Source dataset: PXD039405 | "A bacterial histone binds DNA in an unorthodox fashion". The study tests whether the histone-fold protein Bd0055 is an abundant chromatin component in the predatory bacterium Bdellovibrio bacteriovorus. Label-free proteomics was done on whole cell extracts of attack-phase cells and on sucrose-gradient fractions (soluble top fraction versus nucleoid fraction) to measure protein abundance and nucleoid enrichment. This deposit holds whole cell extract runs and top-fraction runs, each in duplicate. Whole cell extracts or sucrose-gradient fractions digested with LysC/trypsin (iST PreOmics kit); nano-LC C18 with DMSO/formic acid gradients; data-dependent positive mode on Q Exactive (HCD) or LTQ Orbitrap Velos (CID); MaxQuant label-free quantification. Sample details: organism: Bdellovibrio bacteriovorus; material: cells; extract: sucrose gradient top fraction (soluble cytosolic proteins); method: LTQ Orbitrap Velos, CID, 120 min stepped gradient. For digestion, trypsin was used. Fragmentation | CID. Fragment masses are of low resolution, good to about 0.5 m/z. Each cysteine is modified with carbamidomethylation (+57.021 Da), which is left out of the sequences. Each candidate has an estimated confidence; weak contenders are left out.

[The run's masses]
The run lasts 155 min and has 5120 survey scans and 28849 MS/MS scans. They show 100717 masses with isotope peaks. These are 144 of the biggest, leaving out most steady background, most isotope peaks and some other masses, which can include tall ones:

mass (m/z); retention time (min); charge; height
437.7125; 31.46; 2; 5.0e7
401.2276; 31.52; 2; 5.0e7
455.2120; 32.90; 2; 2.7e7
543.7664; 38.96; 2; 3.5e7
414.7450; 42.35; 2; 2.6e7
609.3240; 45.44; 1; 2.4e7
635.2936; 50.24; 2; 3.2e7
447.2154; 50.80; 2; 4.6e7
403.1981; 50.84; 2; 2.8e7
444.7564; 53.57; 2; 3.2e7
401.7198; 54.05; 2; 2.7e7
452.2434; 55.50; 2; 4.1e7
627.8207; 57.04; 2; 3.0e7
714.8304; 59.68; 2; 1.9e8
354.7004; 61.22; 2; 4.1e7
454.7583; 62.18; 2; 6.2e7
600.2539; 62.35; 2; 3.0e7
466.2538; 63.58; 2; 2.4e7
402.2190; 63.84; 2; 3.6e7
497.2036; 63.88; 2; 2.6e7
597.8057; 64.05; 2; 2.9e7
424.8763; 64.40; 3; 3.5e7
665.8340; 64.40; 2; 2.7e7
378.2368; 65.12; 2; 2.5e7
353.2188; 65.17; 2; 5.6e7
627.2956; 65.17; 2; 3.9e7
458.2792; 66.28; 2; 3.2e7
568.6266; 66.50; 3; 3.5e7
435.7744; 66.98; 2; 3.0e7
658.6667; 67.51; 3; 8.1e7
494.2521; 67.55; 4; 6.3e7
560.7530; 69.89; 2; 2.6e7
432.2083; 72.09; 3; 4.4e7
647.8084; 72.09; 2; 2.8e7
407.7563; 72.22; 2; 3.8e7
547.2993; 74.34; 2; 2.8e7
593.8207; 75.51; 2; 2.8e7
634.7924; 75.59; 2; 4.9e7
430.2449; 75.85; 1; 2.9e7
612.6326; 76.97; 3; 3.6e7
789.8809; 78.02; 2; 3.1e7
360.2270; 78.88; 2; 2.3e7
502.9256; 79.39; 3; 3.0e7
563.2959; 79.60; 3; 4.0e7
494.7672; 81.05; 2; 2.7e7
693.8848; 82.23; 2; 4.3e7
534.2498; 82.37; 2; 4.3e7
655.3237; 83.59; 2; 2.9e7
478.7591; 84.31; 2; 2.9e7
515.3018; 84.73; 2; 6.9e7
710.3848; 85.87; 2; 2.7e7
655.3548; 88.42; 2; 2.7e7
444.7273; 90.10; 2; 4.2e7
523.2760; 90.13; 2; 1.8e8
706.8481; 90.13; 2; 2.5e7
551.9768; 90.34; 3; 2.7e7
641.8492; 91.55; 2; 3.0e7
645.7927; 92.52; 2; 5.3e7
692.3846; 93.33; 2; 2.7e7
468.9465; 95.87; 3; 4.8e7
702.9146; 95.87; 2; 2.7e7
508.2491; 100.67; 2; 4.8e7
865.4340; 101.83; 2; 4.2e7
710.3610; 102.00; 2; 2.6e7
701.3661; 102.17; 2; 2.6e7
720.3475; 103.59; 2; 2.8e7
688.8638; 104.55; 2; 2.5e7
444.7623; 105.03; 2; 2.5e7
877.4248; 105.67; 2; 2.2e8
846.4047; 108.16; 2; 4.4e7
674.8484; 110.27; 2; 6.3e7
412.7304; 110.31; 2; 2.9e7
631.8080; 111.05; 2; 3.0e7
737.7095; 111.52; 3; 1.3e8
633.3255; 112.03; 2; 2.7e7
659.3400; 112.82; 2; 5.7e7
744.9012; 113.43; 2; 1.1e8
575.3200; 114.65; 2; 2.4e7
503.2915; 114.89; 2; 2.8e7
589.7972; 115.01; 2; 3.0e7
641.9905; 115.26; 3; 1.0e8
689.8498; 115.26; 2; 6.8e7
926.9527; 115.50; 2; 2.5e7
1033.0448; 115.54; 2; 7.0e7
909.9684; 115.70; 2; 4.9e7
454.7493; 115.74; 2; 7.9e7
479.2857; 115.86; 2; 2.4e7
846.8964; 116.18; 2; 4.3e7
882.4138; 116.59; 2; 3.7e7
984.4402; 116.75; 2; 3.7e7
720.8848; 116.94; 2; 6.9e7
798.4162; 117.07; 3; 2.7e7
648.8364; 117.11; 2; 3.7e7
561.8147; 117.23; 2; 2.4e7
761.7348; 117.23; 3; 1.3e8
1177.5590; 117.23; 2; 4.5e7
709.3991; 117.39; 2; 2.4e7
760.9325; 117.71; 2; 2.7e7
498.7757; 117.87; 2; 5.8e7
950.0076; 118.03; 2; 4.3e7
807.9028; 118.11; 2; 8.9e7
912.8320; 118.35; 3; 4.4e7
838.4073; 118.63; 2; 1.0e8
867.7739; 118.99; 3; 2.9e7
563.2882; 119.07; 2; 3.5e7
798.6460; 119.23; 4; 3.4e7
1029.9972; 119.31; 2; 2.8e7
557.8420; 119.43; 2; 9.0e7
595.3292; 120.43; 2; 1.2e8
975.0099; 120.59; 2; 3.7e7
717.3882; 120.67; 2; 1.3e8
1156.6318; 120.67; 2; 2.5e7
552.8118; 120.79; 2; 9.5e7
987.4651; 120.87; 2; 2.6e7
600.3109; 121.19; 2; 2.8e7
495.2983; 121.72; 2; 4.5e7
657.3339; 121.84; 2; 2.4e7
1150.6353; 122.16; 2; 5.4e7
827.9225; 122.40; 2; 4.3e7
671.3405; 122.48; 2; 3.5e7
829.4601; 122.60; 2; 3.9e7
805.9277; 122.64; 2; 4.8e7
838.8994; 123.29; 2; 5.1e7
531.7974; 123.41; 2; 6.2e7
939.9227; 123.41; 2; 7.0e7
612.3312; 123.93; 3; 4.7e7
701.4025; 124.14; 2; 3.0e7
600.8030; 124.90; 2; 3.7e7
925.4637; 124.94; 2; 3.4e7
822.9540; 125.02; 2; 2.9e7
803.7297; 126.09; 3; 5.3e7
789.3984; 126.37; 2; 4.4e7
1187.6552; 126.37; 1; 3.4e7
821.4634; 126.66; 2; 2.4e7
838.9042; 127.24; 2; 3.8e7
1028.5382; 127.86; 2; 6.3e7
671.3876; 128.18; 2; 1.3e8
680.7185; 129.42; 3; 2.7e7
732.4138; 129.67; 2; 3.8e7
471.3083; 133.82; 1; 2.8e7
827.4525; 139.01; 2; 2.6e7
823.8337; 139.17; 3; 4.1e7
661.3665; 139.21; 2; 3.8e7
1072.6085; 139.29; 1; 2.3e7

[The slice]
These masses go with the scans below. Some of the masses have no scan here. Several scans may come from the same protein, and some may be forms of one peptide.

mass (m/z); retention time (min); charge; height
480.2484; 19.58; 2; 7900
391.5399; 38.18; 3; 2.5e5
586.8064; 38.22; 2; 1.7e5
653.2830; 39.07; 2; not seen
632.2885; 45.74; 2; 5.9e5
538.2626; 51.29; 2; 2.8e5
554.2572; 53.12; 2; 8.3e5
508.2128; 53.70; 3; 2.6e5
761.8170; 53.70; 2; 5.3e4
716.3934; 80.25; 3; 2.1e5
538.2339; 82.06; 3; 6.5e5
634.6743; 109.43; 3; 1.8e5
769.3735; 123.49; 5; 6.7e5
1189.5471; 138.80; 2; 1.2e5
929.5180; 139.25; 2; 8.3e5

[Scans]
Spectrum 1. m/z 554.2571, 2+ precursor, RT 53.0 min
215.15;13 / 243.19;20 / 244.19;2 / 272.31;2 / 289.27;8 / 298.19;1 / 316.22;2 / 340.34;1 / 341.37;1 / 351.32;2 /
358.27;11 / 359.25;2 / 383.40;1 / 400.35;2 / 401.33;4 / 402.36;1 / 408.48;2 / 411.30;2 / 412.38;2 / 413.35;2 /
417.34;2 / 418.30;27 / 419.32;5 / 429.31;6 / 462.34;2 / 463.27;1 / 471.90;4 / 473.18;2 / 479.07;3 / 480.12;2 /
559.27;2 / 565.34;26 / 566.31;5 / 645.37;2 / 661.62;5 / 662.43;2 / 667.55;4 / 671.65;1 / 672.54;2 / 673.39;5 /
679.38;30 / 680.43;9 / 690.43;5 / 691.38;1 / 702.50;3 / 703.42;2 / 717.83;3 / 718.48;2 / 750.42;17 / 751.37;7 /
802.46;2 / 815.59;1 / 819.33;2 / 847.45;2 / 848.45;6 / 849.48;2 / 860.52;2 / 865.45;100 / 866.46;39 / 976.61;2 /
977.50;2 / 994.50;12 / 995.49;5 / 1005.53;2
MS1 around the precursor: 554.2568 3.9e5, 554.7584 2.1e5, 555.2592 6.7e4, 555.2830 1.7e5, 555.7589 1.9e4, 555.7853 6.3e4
Peaks accounted for: 865.45 y7, 866.46 y7 13C, 679.38 y5, 418.30 y3, 565.34 y4, 243.19 b2, 750.42 y6, 215.15 a2, 994.50 y8, 358.27 b3, 680.43 y5 13C, 289.27 y2, 751.37 y6 13C, 848.45 y7-NH3, 429.31 b4, 673.39 b6-NH3, 566.31 y4 13C, 690.43 b6, 995.49 y8 13C, 419.32 y3 13C, 400.35 y3-H2O, 819.33 b7, 847.45 y7-H2O, 359.25 b3 13C, 849.48 y7-NH3 13C, 691.38 b6 13C
Peptide call: IEDANFENR
Certainty: secure, 99%

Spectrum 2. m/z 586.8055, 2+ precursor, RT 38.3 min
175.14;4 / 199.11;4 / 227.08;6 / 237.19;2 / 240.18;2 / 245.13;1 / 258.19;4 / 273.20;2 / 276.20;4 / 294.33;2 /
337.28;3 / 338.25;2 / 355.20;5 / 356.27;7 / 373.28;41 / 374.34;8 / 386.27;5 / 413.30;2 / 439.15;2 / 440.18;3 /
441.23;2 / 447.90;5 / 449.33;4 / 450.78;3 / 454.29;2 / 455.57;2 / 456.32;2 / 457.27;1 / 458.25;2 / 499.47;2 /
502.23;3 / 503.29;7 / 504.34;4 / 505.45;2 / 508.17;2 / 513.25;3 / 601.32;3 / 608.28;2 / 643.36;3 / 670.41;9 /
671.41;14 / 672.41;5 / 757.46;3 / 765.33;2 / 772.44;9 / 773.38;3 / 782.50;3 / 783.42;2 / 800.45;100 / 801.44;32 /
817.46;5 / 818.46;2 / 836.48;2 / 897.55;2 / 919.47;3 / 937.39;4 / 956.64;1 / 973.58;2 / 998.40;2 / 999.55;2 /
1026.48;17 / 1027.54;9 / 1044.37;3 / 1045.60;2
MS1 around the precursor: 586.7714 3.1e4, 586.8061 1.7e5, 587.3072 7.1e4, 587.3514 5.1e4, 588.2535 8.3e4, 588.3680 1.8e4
Peaks accounted for: 800.45 b7, 373.28 y3, 801.44 b7 13C, 1026.48 b9, 671.41 b6, 772.44 a7, 1027.54 b9 13C, 670.41 y6, 374.34 y3 13C, 503.29 b4, 817.46 y7, 672.41 b6 13C, 355.20 y3-H2O, 258.19 y2-H2O, 276.20 y2, 502.23 y4, 782.50 b7-H2O, 643.36 a6, 818.46 y7 13C
Peptide call: AQRFPAEPEK
Certainty: secure, 99%

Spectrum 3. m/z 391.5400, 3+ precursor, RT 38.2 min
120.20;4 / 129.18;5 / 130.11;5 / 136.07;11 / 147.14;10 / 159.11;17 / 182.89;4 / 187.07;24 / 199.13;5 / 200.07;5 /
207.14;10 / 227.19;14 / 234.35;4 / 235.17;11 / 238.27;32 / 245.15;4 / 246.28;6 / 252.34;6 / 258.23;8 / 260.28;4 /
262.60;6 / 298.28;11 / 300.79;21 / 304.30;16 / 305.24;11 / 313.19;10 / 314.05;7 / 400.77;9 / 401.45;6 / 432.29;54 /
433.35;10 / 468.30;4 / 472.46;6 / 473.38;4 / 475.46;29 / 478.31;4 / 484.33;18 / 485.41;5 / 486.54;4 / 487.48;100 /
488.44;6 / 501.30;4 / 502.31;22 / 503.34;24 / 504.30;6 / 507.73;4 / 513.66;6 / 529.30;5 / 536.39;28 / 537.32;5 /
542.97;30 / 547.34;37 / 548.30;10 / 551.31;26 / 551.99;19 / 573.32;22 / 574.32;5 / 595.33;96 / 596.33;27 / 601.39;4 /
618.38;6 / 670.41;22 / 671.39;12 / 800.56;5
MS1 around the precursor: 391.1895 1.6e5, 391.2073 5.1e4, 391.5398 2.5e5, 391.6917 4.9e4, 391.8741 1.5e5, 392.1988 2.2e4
The same neutral mass as scan 2, in a different charge state and at about the same time. Shared peaks include scan 2's b4, y4 and y6.
Peaks accounted for: 487.48 y8^2, 551.31 y9^2, 503.34 b4, 670.41 y6, 573.32 y5, 502.31 y4, 300.79 b5^2, 484.33 y4-H2O, 147.14 y1, 258.23 y2-H2O, 504.30 b4 13C, 485.41 y4-H2O 13C, 200.07 b2, 574.32 y5 13C, 129.18 y1-H2O, 120.20 immonium F
Peptide call: AQRFPAEPEK
Certainty: secure, 99%

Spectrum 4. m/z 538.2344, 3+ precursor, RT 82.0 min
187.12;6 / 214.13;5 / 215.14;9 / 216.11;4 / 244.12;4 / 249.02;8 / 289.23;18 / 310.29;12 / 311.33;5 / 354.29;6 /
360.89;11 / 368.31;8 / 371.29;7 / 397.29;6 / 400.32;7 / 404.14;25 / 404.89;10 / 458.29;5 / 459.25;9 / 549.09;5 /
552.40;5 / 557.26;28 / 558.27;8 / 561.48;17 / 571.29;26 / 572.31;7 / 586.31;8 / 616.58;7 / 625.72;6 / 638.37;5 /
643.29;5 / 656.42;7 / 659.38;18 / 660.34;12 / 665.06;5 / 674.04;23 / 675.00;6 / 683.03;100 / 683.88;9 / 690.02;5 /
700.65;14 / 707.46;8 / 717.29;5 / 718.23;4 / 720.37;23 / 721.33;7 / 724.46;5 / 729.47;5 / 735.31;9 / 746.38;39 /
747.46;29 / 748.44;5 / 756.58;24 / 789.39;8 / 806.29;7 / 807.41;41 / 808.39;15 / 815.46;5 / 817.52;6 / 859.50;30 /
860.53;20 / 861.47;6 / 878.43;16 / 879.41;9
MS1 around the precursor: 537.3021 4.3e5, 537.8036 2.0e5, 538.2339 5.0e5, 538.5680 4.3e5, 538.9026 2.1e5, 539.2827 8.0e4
Peaks accounted for: 683.03 y11^2, 807.41 y6, 557.26 y4, 404.14 y6^2 or b7^2, 756.58 y12^2, 674.04 y11-H2O^2, 720.37 y5, 561.48 y9^2, 878.43 y7, 808.39 y6 13C, 360.89 y5^2, 879.41 y7 13C, 735.31 b6, 368.31 b6^2, 789.39 y6-H2O or b7-NH3, 249.02 b2, 558.27 y4 13C, 371.29 y3, 721.33 y5 13C, 806.29 b7, 625.72 y10^2, 717.29 b6-H2O
Peptide call: TM[Oxidation]NEGWASYWHSK
Certainty: secure, 99%

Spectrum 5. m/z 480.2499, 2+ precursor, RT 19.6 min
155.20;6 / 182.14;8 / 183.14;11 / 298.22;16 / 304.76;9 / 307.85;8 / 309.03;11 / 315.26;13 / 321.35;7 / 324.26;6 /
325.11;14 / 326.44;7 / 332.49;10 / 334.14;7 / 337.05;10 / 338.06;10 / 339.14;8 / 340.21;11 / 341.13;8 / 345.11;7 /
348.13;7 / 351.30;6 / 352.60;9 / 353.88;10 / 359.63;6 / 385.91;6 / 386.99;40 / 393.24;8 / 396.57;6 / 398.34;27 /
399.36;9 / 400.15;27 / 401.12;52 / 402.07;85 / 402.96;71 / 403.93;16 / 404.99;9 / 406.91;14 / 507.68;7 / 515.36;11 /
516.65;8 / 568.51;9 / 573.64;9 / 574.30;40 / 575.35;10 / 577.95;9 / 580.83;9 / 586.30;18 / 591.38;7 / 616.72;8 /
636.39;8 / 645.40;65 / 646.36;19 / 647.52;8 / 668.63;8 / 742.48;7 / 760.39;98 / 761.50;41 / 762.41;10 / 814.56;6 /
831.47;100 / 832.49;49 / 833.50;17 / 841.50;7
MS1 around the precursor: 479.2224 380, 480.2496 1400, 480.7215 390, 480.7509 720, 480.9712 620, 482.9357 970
Peaks accounted for: 831.47 y8, 760.39 y7, 645.40 y6, 832.49 y8 13C, 761.50 y7 13C, 574.30 y5, 646.36 y6 13C, 586.30 b6, 298.22 b3-NH3, 315.26 b3, 183.14 b2-NH3, 515.36 b5, 575.35 y5 13C, 182.14 b2-H2O, 742.48 y7-H2O
Peptide call: KADAEAQAR
Certainty: secure, 99%

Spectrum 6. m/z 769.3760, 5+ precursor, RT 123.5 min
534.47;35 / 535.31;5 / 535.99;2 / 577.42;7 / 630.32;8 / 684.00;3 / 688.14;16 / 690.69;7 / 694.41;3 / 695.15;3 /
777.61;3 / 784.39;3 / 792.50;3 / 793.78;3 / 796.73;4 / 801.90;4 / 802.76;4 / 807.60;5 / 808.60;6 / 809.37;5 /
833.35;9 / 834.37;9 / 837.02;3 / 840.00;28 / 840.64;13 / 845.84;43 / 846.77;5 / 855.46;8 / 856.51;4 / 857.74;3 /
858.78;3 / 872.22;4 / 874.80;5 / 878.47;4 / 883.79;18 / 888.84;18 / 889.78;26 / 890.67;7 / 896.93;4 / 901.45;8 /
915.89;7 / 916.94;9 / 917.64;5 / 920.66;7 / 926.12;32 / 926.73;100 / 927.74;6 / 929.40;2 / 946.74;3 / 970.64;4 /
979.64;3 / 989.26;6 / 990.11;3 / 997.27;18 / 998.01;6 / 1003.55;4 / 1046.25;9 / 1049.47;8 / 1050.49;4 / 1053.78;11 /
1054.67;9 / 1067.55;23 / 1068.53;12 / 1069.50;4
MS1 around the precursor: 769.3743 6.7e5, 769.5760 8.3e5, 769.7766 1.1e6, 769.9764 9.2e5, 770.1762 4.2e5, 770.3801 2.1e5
Peaks accounted for: 534.47 y9^2, 926.12 b24^3, 840.00 b22^3, 1067.55 y9, 883.79 b23^3, 1068.53 y9 13C, 855.46 y7, 577.42 y5, 856.51 y7 13C
Peptide call: IEDANFENRGELLLTHLHEGIDMQPDFMSETLK
Certainty: probable, 90%

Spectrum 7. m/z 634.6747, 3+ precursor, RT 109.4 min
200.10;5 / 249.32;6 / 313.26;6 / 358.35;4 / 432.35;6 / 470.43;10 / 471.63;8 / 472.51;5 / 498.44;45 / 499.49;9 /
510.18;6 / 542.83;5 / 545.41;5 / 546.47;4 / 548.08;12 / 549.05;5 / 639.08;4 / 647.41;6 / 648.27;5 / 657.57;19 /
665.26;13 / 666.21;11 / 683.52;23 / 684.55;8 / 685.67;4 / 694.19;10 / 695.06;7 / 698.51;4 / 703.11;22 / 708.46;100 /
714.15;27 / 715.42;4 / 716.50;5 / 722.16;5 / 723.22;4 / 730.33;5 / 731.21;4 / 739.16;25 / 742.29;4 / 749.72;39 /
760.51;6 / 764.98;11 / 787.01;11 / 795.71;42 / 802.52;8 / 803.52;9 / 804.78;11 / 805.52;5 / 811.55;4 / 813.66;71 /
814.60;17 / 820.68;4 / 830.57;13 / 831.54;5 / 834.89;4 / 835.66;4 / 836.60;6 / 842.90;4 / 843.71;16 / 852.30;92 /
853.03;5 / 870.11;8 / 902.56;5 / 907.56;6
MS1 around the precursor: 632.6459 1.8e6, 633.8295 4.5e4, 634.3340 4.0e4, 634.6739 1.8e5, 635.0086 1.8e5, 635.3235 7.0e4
Peaks accounted for: 852.30 y14^2, 498.44 y4, 795.71 y13^2, 739.16 y12^2, 683.52 y6, 703.11 b12^2, 830.57 y7, 694.19 b12-H2O^2, 499.49 y4 13C, 684.55 y6 13C, 313.26 b3, 831.54 y7 13C, 200.10 b2, 639.08 b11^2
Peptide call: AQLLFHM[Oxidation]TNFGQPIIR
Certainty: secure, 99%

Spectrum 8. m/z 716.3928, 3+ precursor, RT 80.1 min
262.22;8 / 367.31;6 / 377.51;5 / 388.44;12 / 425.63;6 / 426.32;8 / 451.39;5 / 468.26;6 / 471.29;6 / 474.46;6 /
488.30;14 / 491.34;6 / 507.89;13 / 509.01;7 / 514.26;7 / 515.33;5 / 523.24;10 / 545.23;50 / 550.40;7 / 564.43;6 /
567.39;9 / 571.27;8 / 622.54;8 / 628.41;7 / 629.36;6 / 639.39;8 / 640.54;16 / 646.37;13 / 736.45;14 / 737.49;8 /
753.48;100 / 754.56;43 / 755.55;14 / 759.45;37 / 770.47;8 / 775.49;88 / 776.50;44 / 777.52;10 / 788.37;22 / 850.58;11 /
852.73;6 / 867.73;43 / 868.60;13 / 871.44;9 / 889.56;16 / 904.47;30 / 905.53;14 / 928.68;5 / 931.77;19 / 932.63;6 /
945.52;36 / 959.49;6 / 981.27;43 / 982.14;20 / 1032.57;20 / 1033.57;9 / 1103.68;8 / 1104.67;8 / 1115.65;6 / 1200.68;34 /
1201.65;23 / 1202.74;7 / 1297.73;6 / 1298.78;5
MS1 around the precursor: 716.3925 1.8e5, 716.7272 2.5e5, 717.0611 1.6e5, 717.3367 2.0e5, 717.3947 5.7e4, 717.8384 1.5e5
Peaks accounted for: 753.48 b7, 775.49 y6, 776.50 y6 13C, 754.56 b7 13C, 867.73 y15^2, 981.27 y17^2, 1200.68 y10, 904.47 y7, 1201.65 y10 13C, 1032.57 y8, 931.77 y16^2, 640.54 y11-H2O^2, 736.45 b7-NH3, 905.53 y7 13C, 388.44 y6^2, 850.58 b8, 523.24 b10^2, 1033.57 y8 13C, 622.54 b12^2, 639.39 b6, 737.49 b7-NH3 13C, 1103.68 y9, 474.46 b9^2, 1297.73 y11, 1115.65 b11, 564.43 y4, 1298.78 y11 13C
Peptide call: SVVKPQNPPPAQEPNYLLR
Certainty: secure, 99%

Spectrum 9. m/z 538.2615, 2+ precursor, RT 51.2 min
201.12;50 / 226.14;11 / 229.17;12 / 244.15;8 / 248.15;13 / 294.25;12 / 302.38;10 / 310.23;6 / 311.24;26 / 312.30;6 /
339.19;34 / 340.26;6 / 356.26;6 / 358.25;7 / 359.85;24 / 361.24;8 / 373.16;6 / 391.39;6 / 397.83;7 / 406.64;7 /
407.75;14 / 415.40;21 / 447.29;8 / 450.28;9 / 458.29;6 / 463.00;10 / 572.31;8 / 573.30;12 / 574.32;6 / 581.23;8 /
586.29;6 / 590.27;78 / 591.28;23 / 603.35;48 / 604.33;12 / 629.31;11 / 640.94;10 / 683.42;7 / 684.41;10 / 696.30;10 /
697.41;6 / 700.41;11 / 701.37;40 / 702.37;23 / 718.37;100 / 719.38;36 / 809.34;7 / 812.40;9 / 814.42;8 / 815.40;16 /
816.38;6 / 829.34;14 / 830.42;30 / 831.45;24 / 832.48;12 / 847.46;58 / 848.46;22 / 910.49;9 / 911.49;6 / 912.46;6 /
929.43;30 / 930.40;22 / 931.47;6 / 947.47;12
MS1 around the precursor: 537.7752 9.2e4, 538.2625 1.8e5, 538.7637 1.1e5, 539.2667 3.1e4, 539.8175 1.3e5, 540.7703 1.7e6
Peaks accounted for: 718.37 y5, 847.46 y6, 201.12 a2, 603.35 y4, 701.37 y5-NH3, 719.38 y5 13C, 830.42 y6-NH3, 929.43 b7, 359.85 y5^2, 702.37 y5-NH3 13C, 930.40 b7 13C, 848.46 y6 13C, 815.40 b6, 604.33 y4 13C, 229.17 b2, 629.31 b5, 700.41 y5-H2O, 302.38 y4^2, 244.15 y2-NH3, 447.29 y3, 358.25 b3, 586.29 y4-NH3, 912.46 b7-NH3, 816.38 b6 13C
Peptide call: DIEDRWNK
Certainty: secure, 99%

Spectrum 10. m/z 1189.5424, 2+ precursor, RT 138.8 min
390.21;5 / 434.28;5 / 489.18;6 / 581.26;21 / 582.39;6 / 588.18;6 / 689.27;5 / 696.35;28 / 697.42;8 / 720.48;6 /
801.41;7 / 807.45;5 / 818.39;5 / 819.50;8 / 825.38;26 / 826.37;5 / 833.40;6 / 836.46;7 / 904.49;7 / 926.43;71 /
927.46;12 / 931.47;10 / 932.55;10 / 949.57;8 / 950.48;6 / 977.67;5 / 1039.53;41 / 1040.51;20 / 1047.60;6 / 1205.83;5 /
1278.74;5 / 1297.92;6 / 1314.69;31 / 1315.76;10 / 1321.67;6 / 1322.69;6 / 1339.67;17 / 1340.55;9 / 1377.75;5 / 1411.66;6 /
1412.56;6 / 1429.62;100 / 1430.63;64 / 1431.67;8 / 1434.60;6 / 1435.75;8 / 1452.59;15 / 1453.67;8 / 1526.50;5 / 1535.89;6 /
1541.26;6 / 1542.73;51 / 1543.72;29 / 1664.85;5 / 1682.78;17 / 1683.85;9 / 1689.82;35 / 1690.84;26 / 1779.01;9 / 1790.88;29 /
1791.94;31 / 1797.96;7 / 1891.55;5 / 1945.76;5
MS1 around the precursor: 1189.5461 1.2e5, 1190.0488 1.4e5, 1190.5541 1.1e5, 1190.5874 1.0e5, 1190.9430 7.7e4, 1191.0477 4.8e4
Peaks accounted for: 1429.62 y11, 926.43 y7, 1430.63 y11 13C, 1542.73 y12, 1039.53 y8, 1689.82 y13, 1791.94 y14 13C, 1314.69 y10, 1543.72 y12 13C, 1790.88 y14, 696.35 y5, 825.38 y6, 1690.84 y13 13C, 581.26 y4, 1040.51 y8 13C, 1682.78 b14, 1339.67 b11, 1452.59 b12, 927.46 y7 13C, 932.55 b8-NH3, 931.47 b8-H2O, 1315.76 y10 13C, 1340.55 b11 13C, 1683.85 b14 13C, 1453.67 b12 13C, 819.50 b7-NH3, 1435.75 b12-NH3, 697.42 y5 13C, 949.57 b8, 1797.96 b15, 836.46 b7, 1321.67 b11-H2O, 582.39 y4 13C, 489.18 b4, 1535.89 b13-H2O, 1411.66 y11-H2O, 1434.60 b12-H2O, 1047.60 b9-NH3, 588.18 b5, 689.27 b6, 807.45 y6-H2O, 826.37 y6 13C, 1664.85 b14-H2O, 434.28 y3, 818.39 b7-H2O
Peptide call: VCNDVTFIDQFLTEDFCVR
Certainty: secure, 99%

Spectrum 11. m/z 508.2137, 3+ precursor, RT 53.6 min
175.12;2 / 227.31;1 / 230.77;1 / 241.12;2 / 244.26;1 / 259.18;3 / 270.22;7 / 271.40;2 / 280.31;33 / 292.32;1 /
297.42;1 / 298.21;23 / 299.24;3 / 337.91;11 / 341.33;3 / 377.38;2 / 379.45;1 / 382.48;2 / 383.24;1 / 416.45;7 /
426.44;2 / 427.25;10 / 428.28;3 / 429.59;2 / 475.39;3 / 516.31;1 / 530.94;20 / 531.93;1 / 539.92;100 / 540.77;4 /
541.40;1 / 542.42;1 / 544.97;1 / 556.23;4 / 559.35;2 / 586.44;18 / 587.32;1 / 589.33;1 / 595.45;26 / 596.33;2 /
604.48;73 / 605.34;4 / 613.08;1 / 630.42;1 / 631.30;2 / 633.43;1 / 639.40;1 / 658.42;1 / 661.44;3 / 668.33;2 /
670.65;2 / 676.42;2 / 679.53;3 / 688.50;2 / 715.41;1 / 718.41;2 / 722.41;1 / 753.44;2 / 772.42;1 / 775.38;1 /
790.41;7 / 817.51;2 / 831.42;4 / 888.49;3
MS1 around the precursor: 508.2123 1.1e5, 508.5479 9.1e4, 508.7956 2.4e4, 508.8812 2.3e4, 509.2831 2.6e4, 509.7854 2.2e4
Peaks accounted for: 539.92 y8^2, 604.48 y9^2, 280.31 y4^2, 595.45 y9-H2O^2, 298.21 b2-H2O, 530.94 y8-H2O^2, 337.91 y5^2, 427.25 b3-H2O, 556.23 b4-H2O, 428.28 b3-H2O 13C, 475.39 y7^2
Peptide call: EWEECDDVRER
Certainty: probable, 95%

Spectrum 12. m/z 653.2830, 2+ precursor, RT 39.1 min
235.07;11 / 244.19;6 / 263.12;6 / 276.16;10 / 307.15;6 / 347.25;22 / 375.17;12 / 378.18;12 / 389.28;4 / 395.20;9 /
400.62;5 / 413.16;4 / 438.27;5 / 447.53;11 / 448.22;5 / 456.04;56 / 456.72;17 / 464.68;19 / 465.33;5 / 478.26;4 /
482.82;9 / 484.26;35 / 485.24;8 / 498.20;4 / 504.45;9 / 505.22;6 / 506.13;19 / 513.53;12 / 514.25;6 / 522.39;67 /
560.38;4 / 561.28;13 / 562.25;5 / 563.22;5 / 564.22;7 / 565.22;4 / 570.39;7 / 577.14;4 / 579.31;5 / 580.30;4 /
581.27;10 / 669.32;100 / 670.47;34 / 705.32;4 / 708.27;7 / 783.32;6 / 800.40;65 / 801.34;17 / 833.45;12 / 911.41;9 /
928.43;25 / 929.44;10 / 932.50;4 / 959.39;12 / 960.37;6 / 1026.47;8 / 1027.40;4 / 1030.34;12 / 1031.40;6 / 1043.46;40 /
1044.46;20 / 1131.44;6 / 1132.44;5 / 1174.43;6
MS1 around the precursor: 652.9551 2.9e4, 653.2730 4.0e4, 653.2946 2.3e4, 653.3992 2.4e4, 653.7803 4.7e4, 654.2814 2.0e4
Peaks accounted for: 669.32 y6, 522.39 y9^2, 800.40 y7, 1043.46 y9, 484.26 y4, 670.47 y6 13C, 928.43 y8, 347.25 y3, 1044.46 y9 13C, 464.68 y8^2, 506.13 b4, 801.34 y7 13C, 378.18 b3, 1030.34 b9, 959.39 b8, 235.07 a2, 581.27 y5-NH3, 276.16 y2, 929.44 y8 13C, 911.41 y8-NH3, 485.24 y4 13C, 1026.47 y9-NH3, 708.27 b6, 1174.43 y10, 1031.40 b9 13C, 1131.44 b10, 960.37 b8 13C, 263.12 b2, 783.32 y7-NH3, 1132.44 b10 13C, 400.62 y7^2, 1027.40 y9-NH3 13C, 478.26 a4
Peptide call: MMDQMANHATR
Certainty: secure, 99%

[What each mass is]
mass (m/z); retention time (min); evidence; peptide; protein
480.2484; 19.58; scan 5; KADAEAQAR; Putative sporulation protein R (Q6MR68)
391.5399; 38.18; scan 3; AQRFPAEPEK; Putative sporulation protein R (Q6MR68)
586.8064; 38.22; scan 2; AQRFPAEPEK; Putative sporulation protein R (Q6MR68)
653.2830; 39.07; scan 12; MMDQMANHATR; Putative sporulation protein R (Q6MR68)
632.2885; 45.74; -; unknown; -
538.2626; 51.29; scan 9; DIEDRWNK; Putative sporulation protein R (Q6MR68)
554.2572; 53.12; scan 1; IEDANFENR; Putative sporulation protein R (Q6MR68)
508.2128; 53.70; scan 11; EWEECDDVRER; Putative sporulation protein R (Q6MR68)
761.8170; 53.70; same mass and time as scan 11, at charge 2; EWEECDDVRER; Putative sporulation protein R (Q6MR68)
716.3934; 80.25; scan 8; SVVKPQNPPPAQEPNYLLR; Putative sporulation protein R (Q6MR68)
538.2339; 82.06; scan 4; TM[Oxidation]NEGWASYWHSK; Putative sporulation protein R (Q6MR68)
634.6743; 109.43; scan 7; AQLLFHM[Oxidation]TNFGQPIIR; Putative sporulation protein R (Q6MR68)
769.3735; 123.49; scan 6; IEDANFENRGELLLTHLHEGIDMQPDFMSETLK; Putative sporulation protein R (Q6MR68)
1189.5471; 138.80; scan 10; VCNDVTFIDQFLTEDFCVR; Putative sporulation protein R (Q6MR68)
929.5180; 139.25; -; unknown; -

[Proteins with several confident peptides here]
- Scans 1, 2, 3, 4, 5, 6, 7, 8, 9, 10, 11 and 12: 11 peptides of Putative sporulation protein R (Bd0231, Q6MR68). These scans cover residues 125-135, 172-190, 212-230, 268-280, 322-329, 335-345, 365-383 and 410-458 of its 509 residues.